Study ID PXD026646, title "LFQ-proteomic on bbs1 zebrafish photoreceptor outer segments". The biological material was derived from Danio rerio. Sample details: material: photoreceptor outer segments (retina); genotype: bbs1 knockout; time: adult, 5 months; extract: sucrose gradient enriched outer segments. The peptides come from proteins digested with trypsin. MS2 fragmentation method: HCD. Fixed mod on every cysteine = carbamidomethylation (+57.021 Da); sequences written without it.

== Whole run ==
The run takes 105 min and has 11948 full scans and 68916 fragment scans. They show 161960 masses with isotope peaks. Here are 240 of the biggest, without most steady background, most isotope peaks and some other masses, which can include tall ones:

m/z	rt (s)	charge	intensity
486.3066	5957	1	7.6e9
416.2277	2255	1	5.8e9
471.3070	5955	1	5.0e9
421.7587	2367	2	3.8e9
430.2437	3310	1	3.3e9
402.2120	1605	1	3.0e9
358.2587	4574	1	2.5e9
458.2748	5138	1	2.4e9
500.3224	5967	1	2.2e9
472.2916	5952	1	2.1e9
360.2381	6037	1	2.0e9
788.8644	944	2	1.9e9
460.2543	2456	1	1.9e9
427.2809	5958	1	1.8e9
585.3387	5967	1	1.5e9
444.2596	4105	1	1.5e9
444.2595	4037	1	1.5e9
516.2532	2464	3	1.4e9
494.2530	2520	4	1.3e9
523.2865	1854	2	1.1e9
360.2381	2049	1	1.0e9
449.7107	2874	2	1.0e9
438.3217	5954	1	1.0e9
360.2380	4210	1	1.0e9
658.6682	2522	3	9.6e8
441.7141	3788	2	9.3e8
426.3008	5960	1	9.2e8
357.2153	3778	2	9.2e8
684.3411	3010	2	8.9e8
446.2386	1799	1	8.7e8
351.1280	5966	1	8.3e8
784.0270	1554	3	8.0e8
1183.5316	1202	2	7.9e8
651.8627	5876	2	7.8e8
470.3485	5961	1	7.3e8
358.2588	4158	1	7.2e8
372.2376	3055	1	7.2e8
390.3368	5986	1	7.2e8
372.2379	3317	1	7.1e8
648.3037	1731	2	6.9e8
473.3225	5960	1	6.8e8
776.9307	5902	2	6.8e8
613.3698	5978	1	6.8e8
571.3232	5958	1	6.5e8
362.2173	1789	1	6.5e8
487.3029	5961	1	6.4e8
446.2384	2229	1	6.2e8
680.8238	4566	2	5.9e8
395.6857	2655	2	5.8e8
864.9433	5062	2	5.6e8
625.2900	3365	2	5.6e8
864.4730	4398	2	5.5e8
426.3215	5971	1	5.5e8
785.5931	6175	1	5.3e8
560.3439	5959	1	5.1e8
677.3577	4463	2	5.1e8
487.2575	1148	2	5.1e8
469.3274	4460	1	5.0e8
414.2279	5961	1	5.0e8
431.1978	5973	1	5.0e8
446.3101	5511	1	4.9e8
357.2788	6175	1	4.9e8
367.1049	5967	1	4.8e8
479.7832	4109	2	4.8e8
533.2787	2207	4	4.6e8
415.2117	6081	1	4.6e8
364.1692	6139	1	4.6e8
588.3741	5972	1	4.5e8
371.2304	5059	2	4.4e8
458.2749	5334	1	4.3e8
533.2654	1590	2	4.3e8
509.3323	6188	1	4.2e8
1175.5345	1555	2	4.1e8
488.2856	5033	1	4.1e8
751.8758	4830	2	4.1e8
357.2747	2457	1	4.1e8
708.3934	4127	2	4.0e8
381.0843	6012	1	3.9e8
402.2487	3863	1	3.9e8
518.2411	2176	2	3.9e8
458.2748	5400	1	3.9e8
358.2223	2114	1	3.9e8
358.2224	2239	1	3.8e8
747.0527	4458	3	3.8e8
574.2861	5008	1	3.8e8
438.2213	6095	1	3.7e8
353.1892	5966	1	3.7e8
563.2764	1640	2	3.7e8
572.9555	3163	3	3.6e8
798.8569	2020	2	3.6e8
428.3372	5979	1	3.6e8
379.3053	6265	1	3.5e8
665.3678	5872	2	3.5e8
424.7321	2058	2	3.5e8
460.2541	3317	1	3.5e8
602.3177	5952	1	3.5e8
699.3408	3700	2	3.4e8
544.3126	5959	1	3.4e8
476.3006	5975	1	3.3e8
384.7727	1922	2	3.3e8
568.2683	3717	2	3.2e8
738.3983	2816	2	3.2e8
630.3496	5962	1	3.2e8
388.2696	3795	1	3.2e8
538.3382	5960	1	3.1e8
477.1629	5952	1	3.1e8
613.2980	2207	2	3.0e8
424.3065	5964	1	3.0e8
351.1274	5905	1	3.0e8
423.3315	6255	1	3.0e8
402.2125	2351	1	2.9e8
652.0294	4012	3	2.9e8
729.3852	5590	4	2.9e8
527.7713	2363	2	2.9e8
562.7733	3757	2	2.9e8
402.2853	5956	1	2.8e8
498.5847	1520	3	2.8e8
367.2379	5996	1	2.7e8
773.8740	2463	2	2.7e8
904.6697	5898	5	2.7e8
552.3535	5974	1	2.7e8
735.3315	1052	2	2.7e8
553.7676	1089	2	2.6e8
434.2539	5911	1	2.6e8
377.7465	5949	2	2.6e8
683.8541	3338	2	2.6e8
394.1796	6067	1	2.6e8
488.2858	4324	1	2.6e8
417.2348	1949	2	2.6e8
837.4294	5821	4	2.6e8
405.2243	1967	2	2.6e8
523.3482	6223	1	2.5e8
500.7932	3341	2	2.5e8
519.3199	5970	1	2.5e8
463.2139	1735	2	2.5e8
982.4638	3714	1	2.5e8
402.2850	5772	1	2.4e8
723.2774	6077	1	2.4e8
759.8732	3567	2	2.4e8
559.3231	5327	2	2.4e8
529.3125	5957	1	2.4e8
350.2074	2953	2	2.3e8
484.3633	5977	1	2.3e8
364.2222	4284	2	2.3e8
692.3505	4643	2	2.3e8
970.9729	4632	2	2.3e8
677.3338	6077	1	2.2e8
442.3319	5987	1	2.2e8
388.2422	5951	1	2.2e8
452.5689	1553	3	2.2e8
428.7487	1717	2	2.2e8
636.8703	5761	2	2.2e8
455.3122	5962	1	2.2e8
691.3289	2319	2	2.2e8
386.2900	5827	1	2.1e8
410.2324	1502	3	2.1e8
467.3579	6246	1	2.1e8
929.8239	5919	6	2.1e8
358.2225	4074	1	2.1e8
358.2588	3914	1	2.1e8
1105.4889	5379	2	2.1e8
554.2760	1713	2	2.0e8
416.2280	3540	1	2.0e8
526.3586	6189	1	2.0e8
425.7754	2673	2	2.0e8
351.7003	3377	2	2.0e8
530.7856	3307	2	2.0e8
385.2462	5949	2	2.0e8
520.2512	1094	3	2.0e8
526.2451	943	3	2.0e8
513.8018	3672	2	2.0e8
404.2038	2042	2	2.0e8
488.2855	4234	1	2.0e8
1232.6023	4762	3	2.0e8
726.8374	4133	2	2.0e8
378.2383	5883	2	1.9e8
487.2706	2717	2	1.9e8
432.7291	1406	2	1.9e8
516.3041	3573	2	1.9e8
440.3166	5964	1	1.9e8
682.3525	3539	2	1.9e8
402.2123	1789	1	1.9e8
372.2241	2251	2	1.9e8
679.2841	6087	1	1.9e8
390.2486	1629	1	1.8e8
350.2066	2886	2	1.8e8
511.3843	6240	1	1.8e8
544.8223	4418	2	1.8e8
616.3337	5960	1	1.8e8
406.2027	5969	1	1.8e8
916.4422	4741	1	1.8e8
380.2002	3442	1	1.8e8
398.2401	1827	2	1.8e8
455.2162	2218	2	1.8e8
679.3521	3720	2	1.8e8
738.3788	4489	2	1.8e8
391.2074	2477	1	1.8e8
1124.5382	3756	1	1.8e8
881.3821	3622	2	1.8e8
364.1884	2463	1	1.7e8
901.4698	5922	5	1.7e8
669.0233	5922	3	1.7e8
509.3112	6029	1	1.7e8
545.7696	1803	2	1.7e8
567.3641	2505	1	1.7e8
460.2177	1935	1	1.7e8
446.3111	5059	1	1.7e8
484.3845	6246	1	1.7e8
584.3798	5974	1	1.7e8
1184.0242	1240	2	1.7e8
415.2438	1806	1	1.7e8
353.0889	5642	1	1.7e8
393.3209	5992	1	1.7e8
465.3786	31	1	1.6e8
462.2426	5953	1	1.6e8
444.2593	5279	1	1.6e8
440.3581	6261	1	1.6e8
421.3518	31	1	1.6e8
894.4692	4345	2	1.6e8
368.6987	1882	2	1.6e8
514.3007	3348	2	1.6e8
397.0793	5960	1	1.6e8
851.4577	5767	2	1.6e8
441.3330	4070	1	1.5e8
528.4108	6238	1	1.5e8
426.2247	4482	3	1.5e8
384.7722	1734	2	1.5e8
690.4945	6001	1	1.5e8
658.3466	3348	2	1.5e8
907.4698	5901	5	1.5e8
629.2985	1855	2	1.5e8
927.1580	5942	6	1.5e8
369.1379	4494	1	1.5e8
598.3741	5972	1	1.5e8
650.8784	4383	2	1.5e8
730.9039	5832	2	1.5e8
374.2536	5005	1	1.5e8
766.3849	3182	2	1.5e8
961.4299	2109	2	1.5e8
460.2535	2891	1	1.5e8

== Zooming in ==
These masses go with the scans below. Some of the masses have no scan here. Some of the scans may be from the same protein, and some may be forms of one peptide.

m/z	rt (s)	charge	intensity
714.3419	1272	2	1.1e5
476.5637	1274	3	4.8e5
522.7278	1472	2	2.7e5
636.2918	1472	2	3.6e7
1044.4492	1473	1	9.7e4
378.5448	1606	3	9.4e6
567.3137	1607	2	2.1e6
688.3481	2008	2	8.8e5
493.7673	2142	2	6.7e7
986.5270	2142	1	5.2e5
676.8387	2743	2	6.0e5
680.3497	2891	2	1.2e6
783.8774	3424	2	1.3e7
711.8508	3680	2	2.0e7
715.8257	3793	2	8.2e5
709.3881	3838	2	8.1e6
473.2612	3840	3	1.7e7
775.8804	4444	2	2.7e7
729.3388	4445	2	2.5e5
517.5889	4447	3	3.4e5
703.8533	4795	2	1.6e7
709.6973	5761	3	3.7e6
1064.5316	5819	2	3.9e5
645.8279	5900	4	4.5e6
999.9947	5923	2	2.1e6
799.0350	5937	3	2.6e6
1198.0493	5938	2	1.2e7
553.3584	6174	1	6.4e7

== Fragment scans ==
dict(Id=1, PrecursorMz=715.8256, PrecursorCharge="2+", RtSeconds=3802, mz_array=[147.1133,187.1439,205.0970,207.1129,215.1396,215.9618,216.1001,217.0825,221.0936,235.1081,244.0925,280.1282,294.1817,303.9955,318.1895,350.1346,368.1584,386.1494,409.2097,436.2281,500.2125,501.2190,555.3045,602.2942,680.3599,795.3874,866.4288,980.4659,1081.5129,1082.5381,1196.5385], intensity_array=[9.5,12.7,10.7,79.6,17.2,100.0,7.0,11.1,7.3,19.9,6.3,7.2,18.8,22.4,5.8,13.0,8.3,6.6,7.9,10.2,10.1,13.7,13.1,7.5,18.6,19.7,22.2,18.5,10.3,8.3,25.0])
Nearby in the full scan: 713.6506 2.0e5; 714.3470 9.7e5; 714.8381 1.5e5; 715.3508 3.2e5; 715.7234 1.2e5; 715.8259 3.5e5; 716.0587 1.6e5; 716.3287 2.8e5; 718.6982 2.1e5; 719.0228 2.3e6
Ranking:
#1 SFDTNADGTLDFK - 0.99
Protein: Recoverin a (rcvrna, Q4V8S2)
Fragment annotation: y1 at 147.1133, y2 at 294.1817, y3 at 409.2097, y6 at 680.3599, y7 at 795.3874, y8 at 866.4288, y9 at 980.4659, y10 at 1081.5129, y11 at 1196.5385, b2 at 235.1081, b3 at 350.1346, a2 at 207.1129, int(TL-CO) at 187.1439, int(TL) at 215.1396, int(TN) at 216.1001, int(DT) at 217.0825, int(ADG) at 244.0925

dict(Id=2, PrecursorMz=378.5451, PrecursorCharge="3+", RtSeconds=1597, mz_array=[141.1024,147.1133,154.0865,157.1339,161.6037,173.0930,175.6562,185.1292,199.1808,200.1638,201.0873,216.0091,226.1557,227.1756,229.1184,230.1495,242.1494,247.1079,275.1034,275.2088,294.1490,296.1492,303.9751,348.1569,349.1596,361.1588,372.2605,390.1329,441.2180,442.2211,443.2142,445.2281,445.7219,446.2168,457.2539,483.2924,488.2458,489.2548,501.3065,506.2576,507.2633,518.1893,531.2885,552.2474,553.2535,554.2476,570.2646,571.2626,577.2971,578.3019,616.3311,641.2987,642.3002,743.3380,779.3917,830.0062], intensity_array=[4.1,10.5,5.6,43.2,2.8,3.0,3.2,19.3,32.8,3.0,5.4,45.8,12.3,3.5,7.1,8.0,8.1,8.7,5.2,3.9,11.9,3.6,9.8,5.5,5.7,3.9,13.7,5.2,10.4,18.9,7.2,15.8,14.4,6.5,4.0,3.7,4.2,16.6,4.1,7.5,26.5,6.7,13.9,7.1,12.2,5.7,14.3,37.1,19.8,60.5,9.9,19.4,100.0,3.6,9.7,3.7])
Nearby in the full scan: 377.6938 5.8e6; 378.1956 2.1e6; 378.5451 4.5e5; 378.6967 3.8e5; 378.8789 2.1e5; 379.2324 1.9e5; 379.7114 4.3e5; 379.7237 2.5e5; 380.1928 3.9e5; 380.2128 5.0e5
Ranking:
#1 LIQYDEPKK - 0.99
Protein: Recoverin a (rcvrna, Q4V8S2)
Fragment annotation: y1 at 147.1133, y2 at 275.2088, y3 at 372.2605, y4 at 501.3065, y5 at 616.3311, y6 at 779.3917, b2 at 227.1756, y4-H2O at 483.2924, y4-H2O++ at 242.1494, y7-H2O++ at 445.2281, y7-NH3++ at 445.7219, a2 at 199.1808

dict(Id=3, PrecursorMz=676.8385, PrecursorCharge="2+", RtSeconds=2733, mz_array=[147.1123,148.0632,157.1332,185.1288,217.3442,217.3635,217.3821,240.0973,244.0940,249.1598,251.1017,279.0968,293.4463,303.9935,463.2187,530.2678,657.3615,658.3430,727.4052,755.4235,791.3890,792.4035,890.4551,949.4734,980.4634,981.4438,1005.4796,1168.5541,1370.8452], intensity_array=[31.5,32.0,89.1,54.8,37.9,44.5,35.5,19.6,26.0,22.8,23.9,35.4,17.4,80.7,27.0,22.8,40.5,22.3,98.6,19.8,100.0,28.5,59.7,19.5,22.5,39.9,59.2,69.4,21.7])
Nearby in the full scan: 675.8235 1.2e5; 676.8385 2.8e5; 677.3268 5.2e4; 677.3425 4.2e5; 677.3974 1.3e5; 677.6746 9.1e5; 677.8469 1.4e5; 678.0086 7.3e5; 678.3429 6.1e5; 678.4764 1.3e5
Ranking:
#1 ALYDVDGNGTISK - 0.90
Protein: Recoverin a (rcvrna, Q4V8S2)
Fragment annotation: y1 at 147.1123, y8 at 791.3890, y9 at 890.4551, y10 at 1005.4796, y11 at 1168.5541, b2 at 185.1288, b4 at 463.2187, y7-H2O at 658.3430, a2 at 157.1332, int(YD-CO) at 251.1017, int(YD) at 279.0968

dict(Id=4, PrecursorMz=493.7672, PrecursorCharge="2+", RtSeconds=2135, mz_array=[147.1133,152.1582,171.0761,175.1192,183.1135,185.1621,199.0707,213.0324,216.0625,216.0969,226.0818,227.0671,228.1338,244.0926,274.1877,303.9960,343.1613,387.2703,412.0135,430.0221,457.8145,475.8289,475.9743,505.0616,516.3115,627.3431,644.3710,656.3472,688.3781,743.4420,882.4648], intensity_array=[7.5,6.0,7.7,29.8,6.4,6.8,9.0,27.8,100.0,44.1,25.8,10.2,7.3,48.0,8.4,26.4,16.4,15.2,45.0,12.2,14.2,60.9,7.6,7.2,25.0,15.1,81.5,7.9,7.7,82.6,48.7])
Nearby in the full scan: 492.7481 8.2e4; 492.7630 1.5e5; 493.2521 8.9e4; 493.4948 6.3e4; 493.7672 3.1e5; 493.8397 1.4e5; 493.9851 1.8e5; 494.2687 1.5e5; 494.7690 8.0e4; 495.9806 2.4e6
Ranking:
#1 NEVQEIVR - 0.99
Protein: Recoverin a (rcvrna, Q4V8S2)
Fragment annotation: y1 at 175.1192, y2 at 274.1877, y3 at 387.2703, y4 at 516.3115, y5 at 644.3710, y6 at 743.4420, b2 at 244.0926, b3 at 343.1613, y5-NH3 at 627.3431, b2-H2O at 226.0818, b2-NH3 at 227.0671, a2 at 216.0969, int(VQ) at 228.1338

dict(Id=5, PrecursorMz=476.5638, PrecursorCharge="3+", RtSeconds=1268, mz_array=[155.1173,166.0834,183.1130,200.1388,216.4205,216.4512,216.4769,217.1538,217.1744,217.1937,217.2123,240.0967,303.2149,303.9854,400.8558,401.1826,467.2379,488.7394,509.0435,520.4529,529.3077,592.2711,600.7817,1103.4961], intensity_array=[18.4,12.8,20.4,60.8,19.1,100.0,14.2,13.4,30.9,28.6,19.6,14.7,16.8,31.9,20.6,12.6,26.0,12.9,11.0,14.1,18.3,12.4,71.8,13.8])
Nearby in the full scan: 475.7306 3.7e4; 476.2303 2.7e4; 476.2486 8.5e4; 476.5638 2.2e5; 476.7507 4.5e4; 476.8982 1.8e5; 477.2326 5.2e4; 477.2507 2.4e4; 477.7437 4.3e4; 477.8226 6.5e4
Ranking:
#1 NLPDDENTPEKR - 0.90
Protein: Recoverin a (rcvrna, Q4V8S2)
Fragment annotation: y2 at 303.2149, y4 at 529.3077, y9 at 1103.4961, y10++ at 600.7817, y10+++ at 400.8558, y10-NH3++ at 592.2711, a2 at 200.1388

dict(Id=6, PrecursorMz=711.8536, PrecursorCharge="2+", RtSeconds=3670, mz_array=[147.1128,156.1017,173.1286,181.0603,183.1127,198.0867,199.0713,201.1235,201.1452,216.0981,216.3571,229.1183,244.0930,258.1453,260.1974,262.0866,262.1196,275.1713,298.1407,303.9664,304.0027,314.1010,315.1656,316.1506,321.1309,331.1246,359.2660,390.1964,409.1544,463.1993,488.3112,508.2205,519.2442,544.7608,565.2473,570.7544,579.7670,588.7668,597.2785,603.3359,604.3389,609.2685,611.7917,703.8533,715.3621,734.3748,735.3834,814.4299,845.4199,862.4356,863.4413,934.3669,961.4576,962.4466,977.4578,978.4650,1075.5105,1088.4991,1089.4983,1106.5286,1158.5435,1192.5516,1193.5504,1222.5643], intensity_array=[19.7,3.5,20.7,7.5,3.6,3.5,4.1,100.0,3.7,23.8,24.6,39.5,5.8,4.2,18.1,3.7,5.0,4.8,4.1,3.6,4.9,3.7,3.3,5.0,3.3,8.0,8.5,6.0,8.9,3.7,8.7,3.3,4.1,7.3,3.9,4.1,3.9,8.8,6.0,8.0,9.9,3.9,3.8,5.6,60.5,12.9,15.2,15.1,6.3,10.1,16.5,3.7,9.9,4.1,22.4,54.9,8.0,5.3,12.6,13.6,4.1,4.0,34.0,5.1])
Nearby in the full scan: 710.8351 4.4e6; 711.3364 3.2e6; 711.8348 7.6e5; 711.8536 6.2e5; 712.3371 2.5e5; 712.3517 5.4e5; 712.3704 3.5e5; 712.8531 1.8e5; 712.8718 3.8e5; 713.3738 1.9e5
Ranking:
#1 SIFNM(+15.99)VPVEDQK - 0.99
Protein: Recoverin a (rcvrna, Q4V8S2)
Fragment annotation: y1 at 147.1128, y2 at 275.1713, y3 at 390.1964, y4 at 519.2442, y6 at 715.3621, y7 at 814.4299, y8 at 961.4576, y9 at 1075.5105, y10 at 1222.5643, y10++ at 611.7917, b2 at 201.1235, b5 at 609.2685, y2-NH3 at 258.1453, b2-H2O at 183.1127, a2 at 173.1286, int(FNM(+15.99)) at 409.1544, int(FNM(+15.99)V) at 508.2205
Likely interfering peptide: DLSQDQMDEVLK [z=2] - b2 at 229.1183, y2 at 260.1974, b3 at 316.1506, y3 at 359.2660, y4 at 488.3112, y5 at 603.3359, y6 at 734.3748, y7 at 862.4356, y8 at 977.4578, y10 at 1192.5516

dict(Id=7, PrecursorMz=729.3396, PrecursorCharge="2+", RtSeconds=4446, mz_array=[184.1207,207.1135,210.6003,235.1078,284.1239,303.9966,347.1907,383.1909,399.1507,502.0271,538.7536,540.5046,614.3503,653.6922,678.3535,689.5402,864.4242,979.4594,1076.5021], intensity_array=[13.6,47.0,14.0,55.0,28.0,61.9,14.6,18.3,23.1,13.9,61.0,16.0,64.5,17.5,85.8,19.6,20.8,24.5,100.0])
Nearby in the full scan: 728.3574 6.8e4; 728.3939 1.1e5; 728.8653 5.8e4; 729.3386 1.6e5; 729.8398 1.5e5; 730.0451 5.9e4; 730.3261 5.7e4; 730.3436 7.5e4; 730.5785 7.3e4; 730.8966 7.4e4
Ranking:
#1 SFFPDADPTAYAR - 0.90
Protein: Recoverin a (rcvrna, Q4V8S2)
Fragment annotation: y6 at 678.3535, y8 at 864.4242, y9 at 979.4594, y10 at 1076.5021, y10++ at 538.7536, b2 at 235.1078, a2 at 207.1135, int(PDA) at 284.1239, int(PDAD) at 399.1507

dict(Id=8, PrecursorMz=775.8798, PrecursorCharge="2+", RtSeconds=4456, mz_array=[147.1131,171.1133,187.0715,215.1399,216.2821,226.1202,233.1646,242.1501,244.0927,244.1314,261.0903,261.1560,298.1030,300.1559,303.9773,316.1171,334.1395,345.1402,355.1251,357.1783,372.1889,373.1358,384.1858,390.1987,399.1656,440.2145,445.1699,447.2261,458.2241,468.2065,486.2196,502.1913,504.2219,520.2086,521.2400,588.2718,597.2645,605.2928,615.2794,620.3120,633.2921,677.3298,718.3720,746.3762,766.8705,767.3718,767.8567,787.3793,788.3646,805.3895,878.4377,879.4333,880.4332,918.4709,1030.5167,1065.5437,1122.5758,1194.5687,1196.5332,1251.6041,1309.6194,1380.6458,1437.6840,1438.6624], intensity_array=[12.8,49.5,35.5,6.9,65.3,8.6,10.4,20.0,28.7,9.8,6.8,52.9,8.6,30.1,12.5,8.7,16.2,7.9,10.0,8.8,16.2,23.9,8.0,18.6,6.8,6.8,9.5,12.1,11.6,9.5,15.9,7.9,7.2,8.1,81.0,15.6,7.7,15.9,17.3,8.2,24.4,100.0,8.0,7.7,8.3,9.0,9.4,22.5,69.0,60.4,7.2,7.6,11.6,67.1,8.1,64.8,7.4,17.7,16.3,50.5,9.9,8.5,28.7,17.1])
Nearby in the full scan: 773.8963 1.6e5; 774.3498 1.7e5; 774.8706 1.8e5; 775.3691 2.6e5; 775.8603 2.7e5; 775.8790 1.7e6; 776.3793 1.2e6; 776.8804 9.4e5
Ranking:
#1 IGEGEFIQGVMENK - 0.99
Protein: Recoverin a (rcvrna, Q4V8S2)
Fragment annotation: y1 at 147.1131, y2 at 261.1560, y3 at 390.1987, y4 at 521.2400, y5 at 620.3120, y6 at 677.3298, y7 at 805.3895, y8 at 918.4709, y9 at 1065.5437, y11 at 1251.6041, y12 at 1380.6458, y13 at 1437.6840, b2 at 171.1133, b3 at 300.1559, b4 at 357.1783, b5 at 486.2196, b6 at 633.2921, b7 at 746.3762, b10 at 1030.5167, y2-NH3 at 244.1314, y3-H2O at 372.1889, y7-H2O at 787.3793, y7-NH3 at 788.3646, b5-H2O at 468.2065, b6-H2O at 615.2794, a5 at 458.2241, a6 at 605.2928, p-H2O++ at 766.8705, p-NH3++ at 767.3718, int(GE) at 187.0715, int(IQ) at 242.1501, int(EN) at 244.0927, int(ME) at 261.0903, int(EGE-H2O) at 298.1030, int(EGE) at 316.1171, int(GEF) at 334.1395, int(GEGE) at 373.1358, int(GEFI) at 447.2261

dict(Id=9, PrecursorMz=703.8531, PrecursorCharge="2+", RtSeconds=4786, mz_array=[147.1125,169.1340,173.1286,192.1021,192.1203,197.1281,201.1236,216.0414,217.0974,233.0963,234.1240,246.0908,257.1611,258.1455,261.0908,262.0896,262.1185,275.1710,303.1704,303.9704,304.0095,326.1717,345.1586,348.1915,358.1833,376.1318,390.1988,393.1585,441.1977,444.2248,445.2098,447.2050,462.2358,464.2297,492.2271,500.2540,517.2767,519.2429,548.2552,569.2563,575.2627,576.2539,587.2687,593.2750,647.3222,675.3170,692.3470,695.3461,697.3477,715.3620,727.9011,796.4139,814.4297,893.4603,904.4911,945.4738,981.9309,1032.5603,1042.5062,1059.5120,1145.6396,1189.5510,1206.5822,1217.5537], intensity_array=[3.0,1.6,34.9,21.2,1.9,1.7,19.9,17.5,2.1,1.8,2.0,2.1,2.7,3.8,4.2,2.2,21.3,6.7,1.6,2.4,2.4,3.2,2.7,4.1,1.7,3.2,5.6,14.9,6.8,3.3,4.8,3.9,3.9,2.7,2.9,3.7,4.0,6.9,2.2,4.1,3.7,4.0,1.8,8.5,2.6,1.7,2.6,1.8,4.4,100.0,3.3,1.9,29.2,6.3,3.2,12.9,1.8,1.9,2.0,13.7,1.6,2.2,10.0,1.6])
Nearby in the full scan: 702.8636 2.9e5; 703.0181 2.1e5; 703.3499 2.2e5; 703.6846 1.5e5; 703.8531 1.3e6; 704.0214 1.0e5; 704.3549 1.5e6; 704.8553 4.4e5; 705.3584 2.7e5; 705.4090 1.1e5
Compared with scan 6, this peptide measures about 16.00 Da lighter. Recurring here: scan 6's b2, y1, y2, y3, y4, y6 and y7. Moved by the same mass: scan 6's b5 to 593.2750, y8 to 945.4738, y9 to 1059.5120, y10 to 1206.5822.
Ranking:
#1 SIFNMVPVEDQK - 0.99
Protein: Recoverin a (rcvrna, Q4V8S2)
Fragment annotation: y1 at 147.1125, y2 at 275.1710, y3 at 390.1988, y4 at 519.2429, y6 at 715.3620, y6++ at 358.1833, y7 at 814.4297, y8 at 945.4738, y9 at 1059.5120, y10 at 1206.5822, b2 at 201.1236, b3 at 348.1915, b4 at 462.2358, b5 at 593.2750, b6 at 692.3470, y2-H2O at 257.1611, y2-NH3 at 258.1455, y6-H2O at 697.3477, y7-H2O at 796.4139, y8-H2O++ at 464.2297, y10-NH3 at 1189.5510, b4-H2O at 444.2248, b4-NH3 at 445.2098, b5-H2O at 575.2627, b5-NH3 at 576.2539, b6-NH3 at 675.3170, a2 at 173.1286, p-NH3++ at 695.3461, int(VP-CO) at 169.1340, int(VP) at 197.1281, int(FN-CO) at 234.1240, int(NM) at 246.0908, int(FN) at 262.1185, int(PVE) at 326.1717, int(NMV) at 345.1586, int(FNM) at 393.1585, int(PVED) at 441.1977, int(FNMV) at 492.2271, int(PVEDQ) at 569.2563

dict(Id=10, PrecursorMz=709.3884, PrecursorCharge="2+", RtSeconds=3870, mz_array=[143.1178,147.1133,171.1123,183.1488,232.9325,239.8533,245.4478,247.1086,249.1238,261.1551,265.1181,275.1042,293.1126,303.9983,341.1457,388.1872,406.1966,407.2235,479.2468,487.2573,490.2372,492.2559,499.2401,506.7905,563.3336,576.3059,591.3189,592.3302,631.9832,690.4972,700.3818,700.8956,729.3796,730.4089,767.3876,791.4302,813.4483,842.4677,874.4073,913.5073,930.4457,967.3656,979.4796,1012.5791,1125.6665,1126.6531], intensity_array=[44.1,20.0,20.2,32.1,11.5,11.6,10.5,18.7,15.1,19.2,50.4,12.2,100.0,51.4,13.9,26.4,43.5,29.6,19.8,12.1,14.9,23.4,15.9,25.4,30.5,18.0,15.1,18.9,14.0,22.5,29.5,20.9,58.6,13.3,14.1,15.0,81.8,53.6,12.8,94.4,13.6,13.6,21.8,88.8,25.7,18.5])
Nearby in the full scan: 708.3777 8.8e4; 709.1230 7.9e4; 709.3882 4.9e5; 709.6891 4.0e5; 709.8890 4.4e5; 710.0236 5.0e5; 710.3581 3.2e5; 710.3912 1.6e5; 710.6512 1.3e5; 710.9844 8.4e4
Ranking:
#1 EYIVALHLTSSGK - 0.99
Protein: Recoverin a (rcvrna, Q4V8S2)
Fragment annotation: y1 at 147.1133, y5 at 479.2468, y6 at 592.3302, y7 at 729.3796, y8 at 842.4677, y9 at 913.5073, y10 at 1012.5791, y10++ at 506.7905, y11 at 1125.6665, y11++ at 563.3336, b2 at 293.1126, b3 at 406.1966, b5 at 576.3059, b2-H2O at 275.1042, b3-H2O at 388.1872, b4-H2O at 487.2573, a2 at 265.1181, p-H2O++ at 700.3818, int(VA-CO) at 143.1178, int(VA) at 171.1123

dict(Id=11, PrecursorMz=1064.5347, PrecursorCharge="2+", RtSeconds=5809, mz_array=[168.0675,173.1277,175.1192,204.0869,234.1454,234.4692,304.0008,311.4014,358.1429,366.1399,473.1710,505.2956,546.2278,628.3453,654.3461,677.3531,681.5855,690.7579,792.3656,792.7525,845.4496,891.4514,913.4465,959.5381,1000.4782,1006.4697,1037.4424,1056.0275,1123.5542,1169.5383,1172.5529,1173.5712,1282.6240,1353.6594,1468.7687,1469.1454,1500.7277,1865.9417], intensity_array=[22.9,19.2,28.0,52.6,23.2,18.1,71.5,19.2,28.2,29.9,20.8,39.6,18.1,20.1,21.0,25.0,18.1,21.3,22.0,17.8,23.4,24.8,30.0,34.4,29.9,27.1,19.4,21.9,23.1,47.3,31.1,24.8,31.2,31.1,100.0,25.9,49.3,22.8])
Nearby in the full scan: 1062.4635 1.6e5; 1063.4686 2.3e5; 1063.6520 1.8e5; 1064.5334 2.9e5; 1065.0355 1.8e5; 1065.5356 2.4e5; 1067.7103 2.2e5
Ranking:
#1 KLEWAFALYDVDGN(+0.98)GTISK - 0.98
Protein: Recoverin a (rcvrna, Q4V8S2)
Fragment annotation: y2 at 234.1454, y5 at 505.2956, y7 at 677.3531, y8 at 792.3656, y9 at 891.4514, y10 at 1006.4697, y11 at 1169.5383, y12 at 1282.6240, y13 at 1353.6594, y14 at 1500.7277, y18++ at 1000.4782, b5 at 628.3453, b8 at 959.5381, p-NH3++ at 1056.0275

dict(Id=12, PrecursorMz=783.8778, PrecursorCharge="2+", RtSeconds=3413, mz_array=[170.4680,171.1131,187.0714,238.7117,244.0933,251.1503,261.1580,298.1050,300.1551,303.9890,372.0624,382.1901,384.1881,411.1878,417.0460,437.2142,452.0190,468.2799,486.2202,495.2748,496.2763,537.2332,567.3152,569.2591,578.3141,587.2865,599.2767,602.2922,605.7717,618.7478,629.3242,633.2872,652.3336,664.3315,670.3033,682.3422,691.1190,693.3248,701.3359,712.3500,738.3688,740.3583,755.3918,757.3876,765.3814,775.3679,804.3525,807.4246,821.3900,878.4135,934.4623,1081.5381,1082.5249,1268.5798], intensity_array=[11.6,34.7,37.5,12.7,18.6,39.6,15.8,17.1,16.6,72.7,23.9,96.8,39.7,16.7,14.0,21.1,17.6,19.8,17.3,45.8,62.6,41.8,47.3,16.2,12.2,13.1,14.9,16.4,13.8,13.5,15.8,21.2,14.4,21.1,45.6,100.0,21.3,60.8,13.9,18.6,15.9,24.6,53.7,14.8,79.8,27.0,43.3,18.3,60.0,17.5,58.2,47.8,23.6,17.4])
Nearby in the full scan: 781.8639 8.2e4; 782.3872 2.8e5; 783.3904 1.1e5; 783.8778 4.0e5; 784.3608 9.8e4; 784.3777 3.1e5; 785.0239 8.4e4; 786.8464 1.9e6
Compared with scan 8, this peptide measures about 16.00 Da heavier. Shared peaks include that scan's b2, b3, b5, b6 and y2. Moved by the same mass: that scan's y4 to 537.2332, y6 to 693.3248, y7 to 821.3900, y8 to 934.4623, y9 to 1081.5381.
Ranking:
#1 IGEGEFIQGVM(+15.99)ENK - 0.99
Protein: Recoverin a (rcvrna, Q4V8S2)
Fragment annotation: y2 at 261.1580, y4 at 537.2332, y6 at 693.3248, y7 at 821.3900, y7++ at 411.1878, y8 at 934.4623, y9 at 1081.5381, b2 at 171.1131, b3 at 300.1551, b5 at 486.2202, b6 at 633.2872, y6-CH4SO at 629.3242, y7-CH4SO at 757.3876, y7-NH3 at 804.3525, p-NH3++ at 775.3679, int(GEG) at 244.0933

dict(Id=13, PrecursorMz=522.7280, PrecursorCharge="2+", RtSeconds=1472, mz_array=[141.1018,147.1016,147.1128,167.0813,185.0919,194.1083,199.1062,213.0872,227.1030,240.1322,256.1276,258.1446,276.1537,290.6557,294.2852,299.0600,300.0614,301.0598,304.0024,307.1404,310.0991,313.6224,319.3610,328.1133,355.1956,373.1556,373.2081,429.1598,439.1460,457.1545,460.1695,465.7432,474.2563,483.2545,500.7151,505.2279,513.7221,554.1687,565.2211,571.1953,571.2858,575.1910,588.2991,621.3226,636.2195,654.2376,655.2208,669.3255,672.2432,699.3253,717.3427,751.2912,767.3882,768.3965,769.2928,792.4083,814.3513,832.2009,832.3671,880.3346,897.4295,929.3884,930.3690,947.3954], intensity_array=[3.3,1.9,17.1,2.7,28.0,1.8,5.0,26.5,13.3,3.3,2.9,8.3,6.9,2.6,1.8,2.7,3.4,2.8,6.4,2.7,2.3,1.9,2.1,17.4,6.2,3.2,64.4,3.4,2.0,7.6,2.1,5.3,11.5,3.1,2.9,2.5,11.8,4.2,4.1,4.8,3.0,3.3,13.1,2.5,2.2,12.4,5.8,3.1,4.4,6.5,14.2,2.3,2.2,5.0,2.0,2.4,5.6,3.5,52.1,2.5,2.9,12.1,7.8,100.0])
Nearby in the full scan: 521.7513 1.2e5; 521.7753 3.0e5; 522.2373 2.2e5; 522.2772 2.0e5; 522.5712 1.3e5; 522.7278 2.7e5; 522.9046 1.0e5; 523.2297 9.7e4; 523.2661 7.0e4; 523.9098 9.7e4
Ranking:
#1 PDDENTPEK - 0.99
Protein: Recoverin a (rcvrna, Q4V8S2)
Fragment annotation: y1 at 147.1128, y2 at 276.1537, y3 at 373.2081, y4 at 474.2563, y5 at 588.2991, y6 at 717.3427, y7 at 832.3671, y8 at 947.3954, b2 at 213.0872, b3 at 328.1133, b4 at 457.1545, b5 at 571.1953, b6 at 672.2432, b7 at 769.2928, y2-H2O at 258.1446, y3-H2O at 355.1956, y6-H2O at 699.3253, y7-H2O at 814.3513, y8-H2O at 929.3884, y8-NH3 at 930.3690, b3-H2O at 310.0991, b4-H2O at 439.1460, b5-NH3 at 554.1687, b6-H2O at 654.2376, b6-NH3 at 655.2208, b7-H2O at 751.2912, b8-H2O at 880.3346, a2 at 185.0919, a4 at 429.1598, p-H2O++ at 513.7221, int(TP) at 199.1062, int(PE) at 227.1030, int(DENT) at 460.1695

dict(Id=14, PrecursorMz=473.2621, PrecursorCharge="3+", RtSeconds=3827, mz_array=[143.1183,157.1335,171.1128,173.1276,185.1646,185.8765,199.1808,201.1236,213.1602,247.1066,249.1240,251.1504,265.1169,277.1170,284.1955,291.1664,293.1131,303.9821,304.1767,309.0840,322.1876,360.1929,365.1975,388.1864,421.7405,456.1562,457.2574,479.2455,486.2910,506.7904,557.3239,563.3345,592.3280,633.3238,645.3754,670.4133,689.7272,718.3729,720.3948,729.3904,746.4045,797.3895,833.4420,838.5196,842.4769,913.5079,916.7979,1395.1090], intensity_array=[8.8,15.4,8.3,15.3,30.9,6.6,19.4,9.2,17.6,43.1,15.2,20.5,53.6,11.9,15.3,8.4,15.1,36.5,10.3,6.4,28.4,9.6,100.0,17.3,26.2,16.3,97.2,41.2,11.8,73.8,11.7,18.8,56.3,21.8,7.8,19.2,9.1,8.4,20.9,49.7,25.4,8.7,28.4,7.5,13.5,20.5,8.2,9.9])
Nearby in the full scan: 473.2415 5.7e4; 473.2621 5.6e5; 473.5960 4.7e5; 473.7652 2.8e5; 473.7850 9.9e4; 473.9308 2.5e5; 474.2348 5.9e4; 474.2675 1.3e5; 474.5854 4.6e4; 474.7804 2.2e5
Same neutral mass as scan 10, at another charge. Shared peaks include that scan's b2, y5, y6, y7, y8, y9, y10++ and y11++.
Ranking:
#1 EYIVALHLTSSGK - 0.99
Protein: Recoverin a (rcvrna, Q4V8S2)
Fragment annotation: y3 at 291.1664, y5 at 479.2455, y6 at 592.3280, y7 at 729.3904, y7++ at 365.1975, y8 at 842.4769, y8++ at 421.7405, y9 at 913.5079, y9++ at 457.2574, y10++ at 506.7904, y11++ at 563.3345, b2 at 293.1131, b3-H2O at 388.1864, a2 at 265.1169, int(VA-CO) at 143.1183, int(VA) at 171.1128, int(IV-CO) at 185.1646, int(IV) at 213.1602, int(LH) at 251.1504, int(IVA) at 284.1955, int(ALH) at 322.1876

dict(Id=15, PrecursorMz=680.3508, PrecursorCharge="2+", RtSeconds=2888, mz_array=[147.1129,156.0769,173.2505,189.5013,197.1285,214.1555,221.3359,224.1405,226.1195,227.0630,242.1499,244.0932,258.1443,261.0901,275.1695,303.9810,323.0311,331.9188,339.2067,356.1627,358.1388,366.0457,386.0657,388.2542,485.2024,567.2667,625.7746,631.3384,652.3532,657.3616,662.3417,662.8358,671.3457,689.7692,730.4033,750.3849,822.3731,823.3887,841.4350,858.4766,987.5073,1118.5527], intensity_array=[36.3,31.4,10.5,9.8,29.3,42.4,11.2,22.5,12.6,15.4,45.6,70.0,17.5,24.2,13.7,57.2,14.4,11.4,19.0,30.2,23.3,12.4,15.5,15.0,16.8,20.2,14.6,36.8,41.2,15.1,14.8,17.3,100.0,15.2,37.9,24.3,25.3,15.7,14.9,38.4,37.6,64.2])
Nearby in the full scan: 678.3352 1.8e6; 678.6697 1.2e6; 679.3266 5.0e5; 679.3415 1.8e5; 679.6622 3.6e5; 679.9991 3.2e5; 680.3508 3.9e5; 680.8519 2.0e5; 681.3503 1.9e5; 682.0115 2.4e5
Ranking:
#1 QLMEQVDQIQK - 0.99
Protein: a variant or close relative of Transmembrane emp24 domain-containing protein 4 precursor (tmed4, A0A8M1MZX1)
Fragment annotation: y1 at 147.1129, y2 at 275.1695, y3 at 388.2542, y5 at 631.3384, y6 at 730.4033, y7 at 858.4766, y8 at 987.5073, y9 at 1118.5527, b2 at 242.1499, y2-NH3 at 258.1443, y7-NH3 at 841.4350, b2-H2O at 224.1405, b3-NH3 at 356.1627, b4-NH3 at 485.2024, a2 at 214.1555, p-H2O++ at 671.3457, int(DQ) at 244.0932, int(ME) at 261.0901

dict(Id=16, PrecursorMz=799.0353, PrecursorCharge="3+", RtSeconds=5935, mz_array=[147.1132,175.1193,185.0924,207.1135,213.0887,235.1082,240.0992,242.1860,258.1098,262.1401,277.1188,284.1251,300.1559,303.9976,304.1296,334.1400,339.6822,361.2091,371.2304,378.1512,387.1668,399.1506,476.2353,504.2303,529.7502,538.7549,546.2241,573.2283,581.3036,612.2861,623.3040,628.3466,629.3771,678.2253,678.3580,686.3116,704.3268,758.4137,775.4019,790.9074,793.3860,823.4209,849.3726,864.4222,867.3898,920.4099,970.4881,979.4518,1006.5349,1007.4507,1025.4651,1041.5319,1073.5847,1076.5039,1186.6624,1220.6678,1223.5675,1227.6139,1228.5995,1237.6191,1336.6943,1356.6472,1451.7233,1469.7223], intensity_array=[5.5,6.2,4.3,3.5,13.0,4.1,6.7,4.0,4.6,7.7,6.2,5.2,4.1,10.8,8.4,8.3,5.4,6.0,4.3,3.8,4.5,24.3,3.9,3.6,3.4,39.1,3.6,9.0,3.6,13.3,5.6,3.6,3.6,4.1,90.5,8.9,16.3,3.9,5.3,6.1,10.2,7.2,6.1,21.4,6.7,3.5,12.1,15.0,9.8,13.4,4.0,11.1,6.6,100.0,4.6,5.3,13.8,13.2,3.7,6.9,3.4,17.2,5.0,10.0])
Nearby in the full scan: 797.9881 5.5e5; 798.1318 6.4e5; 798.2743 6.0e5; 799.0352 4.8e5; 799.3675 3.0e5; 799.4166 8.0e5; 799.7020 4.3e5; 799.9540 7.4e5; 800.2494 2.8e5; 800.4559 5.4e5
Compared with scan 7, this peptide measures about 937.42 Da heavier. Shared peaks include scan 7's y6, y8, y9, y10 and y10++.
Ranking:
#1 EQFEGIYASFFPDADPTAYAR - 0.99
Protein: Recoverin a (rcvrna, Q4V8S2)
Fragment annotation: y1 at 175.1193, y5 at 581.3036, y6 at 678.3580, y6++ at 339.6822, y7 at 793.3860, y8 at 864.4222, y9 at 979.4518, y10 at 1076.5039, y10++ at 538.7549, y11 at 1223.5675, y11++ at 612.2861, b2 at 258.1098, b6 at 704.3268, b7 at 867.3898, b9 at 1025.4651, y10-H2O++ at 529.7502, b2-H2O at 240.0992, b3-H2O at 387.1668, b5-H2O at 573.2283, b6-H2O at 686.3116, b7-H2O at 849.3726, b8-H2O at 920.4099, b9-H2O at 1007.4507, int(PD-CO) at 185.0924, int(YA-CO) at 207.1135, int(PD) at 213.0887, int(YA) at 235.1082, int(FE) at 277.1188, int(PDA) at 284.1251, int(EGI) at 300.1559, int(FEG) at 334.1400, int(PDAD) at 399.1506
Likely interfering peptide: KLEWAFSLFDVDK [z=2] - y1 at 147.1132, b2 at 242.1860, y2 at 262.1401, y3 at 361.2091, b3 at 371.2304, y4 at 476.2353, y5 at 623.3040, b5 at 628.3466, y7 at 823.4209, y8 at 970.4881, y9 at 1041.5319, y10 at 1227.6139, b10 at 1237.6191, b11 at 1336.6943, y11 at 1356.6472, b12 at 1451.7233

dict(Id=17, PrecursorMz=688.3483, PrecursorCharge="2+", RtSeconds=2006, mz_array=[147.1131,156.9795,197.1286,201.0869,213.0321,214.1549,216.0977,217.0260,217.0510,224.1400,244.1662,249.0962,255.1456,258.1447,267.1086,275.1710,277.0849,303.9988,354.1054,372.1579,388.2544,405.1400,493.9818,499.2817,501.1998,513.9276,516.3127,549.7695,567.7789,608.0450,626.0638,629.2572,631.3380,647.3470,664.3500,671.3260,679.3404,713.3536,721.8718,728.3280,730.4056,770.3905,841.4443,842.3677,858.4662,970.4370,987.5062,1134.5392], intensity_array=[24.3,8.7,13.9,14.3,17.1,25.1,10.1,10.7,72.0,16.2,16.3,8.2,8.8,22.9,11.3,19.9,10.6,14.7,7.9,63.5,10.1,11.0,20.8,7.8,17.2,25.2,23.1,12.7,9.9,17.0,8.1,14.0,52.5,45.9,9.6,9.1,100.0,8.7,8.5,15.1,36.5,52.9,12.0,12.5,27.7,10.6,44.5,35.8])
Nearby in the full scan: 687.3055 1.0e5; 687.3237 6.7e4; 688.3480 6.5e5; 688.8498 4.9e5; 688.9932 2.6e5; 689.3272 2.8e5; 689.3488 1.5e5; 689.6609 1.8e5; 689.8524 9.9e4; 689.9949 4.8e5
Compared with scan 15, the neutral mass is about 15.99 Da heavier. The peaks in common include that scan's y1, y2, y3, y5, y6, y7 and y8. Moved by the same mass: that scan's y9 to 1134.5392.
Ranking:
#1 QLM(+15.99)EQVDQIQK - 0.99
Protein: a variant or close relative of Transmembrane emp24 domain-containing protein 4 precursor (tmed4, A0A8M1MZX1)
Fragment annotation: y1 at 147.1131, y2 at 275.1710, y3 at 388.2544, y4 at 516.3127, y5 at 631.3380, y6 at 730.4056, y7 at 858.4662, y8 at 987.5062, y9 at 1134.5392, y9++ at 567.7789, y2-NH3 at 258.1447, y4-NH3 at 499.2817, y7-NH3 at 841.4443, b2-H2O at 224.1400, b3-NH3 at 372.1579, b4-NH3 at 501.1998, b5-NH3 at 629.2572, b6-NH3 at 728.3280, b7-H2O at 842.3677, b8-H2O at 970.4370, a2 at 214.1549, p-H2O++ at 679.3404, int(M(+15.99)E) at 277.0849, int(M(+15.99)EQ) at 405.1400

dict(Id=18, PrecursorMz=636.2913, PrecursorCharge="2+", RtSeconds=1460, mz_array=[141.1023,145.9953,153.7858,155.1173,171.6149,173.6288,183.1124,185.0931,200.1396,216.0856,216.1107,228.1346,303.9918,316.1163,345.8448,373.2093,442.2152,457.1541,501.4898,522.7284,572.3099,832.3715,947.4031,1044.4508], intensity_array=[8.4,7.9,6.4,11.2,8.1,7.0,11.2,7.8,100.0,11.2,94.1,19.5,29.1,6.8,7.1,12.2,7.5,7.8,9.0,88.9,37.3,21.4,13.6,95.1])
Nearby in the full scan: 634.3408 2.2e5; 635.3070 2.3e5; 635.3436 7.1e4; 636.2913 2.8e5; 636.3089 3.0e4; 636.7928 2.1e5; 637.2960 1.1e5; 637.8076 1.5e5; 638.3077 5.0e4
Relative to scan 5, this peptide measures about 156.10 Da lighter. Moved by the same mass, divided by the ion's charge: scan 5's y4 to 373.2093 (y3 here), y9 to 947.4031 (y8 here), y10++ to 522.7284 (y9++ here).
Ranking:
#1 NLPDDENTPEK - 0.90
Protein: Recoverin a (rcvrna, Q4V8S2)
Fragment annotation: y3 at 373.2093, y7 at 832.3715, y8 at 947.4031, y9 at 1044.4508, y9++ at 522.7284, b2 at 228.1346, a2 at 200.1396, int(PDDE) at 457.1541

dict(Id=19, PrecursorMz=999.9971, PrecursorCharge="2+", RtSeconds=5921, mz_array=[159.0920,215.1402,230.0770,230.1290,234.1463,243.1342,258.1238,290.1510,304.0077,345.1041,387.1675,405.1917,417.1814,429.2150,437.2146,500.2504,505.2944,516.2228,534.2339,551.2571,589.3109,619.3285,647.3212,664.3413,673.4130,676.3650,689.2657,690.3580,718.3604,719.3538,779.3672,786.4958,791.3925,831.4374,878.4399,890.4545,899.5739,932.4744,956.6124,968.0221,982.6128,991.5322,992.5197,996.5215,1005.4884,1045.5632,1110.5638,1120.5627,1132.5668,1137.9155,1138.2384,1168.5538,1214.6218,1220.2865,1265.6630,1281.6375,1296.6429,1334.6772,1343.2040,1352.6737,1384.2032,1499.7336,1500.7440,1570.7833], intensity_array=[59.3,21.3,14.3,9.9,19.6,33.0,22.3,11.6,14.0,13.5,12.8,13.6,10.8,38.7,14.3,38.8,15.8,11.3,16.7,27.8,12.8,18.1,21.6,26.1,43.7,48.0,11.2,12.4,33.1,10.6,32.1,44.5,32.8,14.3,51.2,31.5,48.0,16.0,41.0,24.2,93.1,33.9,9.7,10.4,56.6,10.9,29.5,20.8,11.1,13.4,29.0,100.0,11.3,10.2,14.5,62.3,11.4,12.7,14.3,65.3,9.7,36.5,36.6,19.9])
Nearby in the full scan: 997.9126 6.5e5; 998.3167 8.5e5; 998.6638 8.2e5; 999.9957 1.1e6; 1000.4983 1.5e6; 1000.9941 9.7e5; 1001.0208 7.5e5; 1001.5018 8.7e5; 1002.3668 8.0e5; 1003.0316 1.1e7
Against scan 3, the neutral mass is about 646.32 Da heavier. Shared peaks include that scan's y8, y9, y10 and y11. Moved by the same mass: that scan's b2 to 831.4374 (b7 here).
Ranking:
#1 LEWAFALYDVDGNGTISK - 0.99
Protein: Recoverin a (rcvrna, Q4V8S2)
Fragment annotation: y2 at 234.1463, y5 at 505.2944, y7 at 676.3650, y8 at 791.3925, y9 at 890.4545, y10 at 1005.4884, y11 at 1168.5538, y12 at 1281.6375, y13 at 1352.6737, y14 at 1499.7336, y15 at 1570.7833, b2 at 243.1342, b3 at 429.2150, b4 at 500.2504, b5 at 647.3212, b6 at 718.3604, b7 at 831.4374, y13-H2O at 1334.6772, a2 at 215.1402, a5 at 619.3285, int(WA-CO) at 230.1290, int(WA) at 258.1238, int(AFA) at 290.1510, int(EWA) at 387.1675, int(WAF) at 405.1917, int(EWAF) at 534.2339, imm W at 159.0920, y14 isotope at 1500.7440

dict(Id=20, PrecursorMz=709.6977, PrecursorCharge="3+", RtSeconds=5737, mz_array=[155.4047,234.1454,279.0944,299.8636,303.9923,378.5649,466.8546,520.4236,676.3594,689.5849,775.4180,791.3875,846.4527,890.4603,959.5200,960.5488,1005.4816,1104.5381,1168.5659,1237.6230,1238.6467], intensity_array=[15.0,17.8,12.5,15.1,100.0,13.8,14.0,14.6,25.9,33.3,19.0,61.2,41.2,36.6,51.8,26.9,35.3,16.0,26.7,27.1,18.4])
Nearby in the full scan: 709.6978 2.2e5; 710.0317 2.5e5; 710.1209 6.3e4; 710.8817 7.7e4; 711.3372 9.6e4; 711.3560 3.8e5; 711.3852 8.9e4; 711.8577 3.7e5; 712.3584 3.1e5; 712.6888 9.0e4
Compared with scan 11, the neutral mass is about 0.98 Da lighter. The peaks in common include scan 11's b8 and y2. Shifted by that mass: scan 11's y7 to 676.3594, y8 to 791.3875, y9 to 890.4603, y10 to 1005.4816, y11 to 1168.5659.
Ranking:
#1 KLEWAFALYDVDGNGTISK - 0.90
Protein: Recoverin a (rcvrna, Q4V8S2)
Fragment annotation: y2 at 234.1454, y7 at 676.3594, y8 at 791.3875, y9 at 890.4603, y10 at 1005.4816, y11 at 1168.5659, b6 at 775.4180, b7 at 846.4527, b8 at 959.5200, b10 at 1237.6230

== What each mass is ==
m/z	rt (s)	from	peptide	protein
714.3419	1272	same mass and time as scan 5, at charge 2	NLPDDENTPEKR	rcvrna
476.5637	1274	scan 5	NLPDDENTPEKR	rcvrna
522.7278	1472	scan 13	PDDENTPEK	rcvrna
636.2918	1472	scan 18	NLPDDENTPEK	rcvrna
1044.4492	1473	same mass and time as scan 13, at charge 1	PDDENTPEK	rcvrna
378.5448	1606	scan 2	LIQYDEPKK	rcvrna
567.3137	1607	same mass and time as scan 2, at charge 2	LIQYDEPKK	rcvrna
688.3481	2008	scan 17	QLM(+15.99)EQVDQIQK	a variant or close relative of tmed4
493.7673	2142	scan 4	NEVQEIVR	rcvrna
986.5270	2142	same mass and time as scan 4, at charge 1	NEVQEIVR	rcvrna
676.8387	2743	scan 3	ALYDVDGNGTISK	rcvrna
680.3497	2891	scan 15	QLMEQVDQIQK	a variant or close relative of tmed4
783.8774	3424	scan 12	IGEGEFIQGVM(+15.99)ENK	rcvrna
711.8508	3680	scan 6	SIFNM(+15.99)VPVEDQK	rcvrna
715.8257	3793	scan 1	SFDTNADGTLDFK	rcvrna
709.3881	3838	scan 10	EYIVALHLTSSGK	rcvrna
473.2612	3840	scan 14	EYIVALHLTSSGK	rcvrna
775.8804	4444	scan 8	IGEGEFIQGVMENK	rcvrna
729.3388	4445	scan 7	SFFPDADPTAYAR	rcvrna
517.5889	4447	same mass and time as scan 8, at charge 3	IGEGEFIQGVMENK	rcvrna
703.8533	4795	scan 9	SIFNMVPVEDQK	rcvrna
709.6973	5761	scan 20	KLEWAFALYDVDGNGTISK	rcvrna
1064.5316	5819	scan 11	KLEWAFALYDVDGN(+0.98)GTISK	rcvrna
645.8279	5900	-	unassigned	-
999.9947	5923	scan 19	LEWAFALYDVDGNGTISK	rcvrna
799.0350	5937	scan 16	EQFEGIYASFFPDADPTAYAR	rcvrna
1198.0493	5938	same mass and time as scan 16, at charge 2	EQFEGIYASFFPDADPTAYAR	rcvrna
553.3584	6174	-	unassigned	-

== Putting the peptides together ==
- Scans 1, 2, 3, 4, 5, 6, 7, 8, 9, 10, 11, 12, 13, 14, 16, 18, 19 and 20: 14 peptides of Recoverin a (rcvrna, Q4V8S2). These scans cover residues 47-67, 72-97, 101-151, 167-180 and 185-193 of its 203 residues.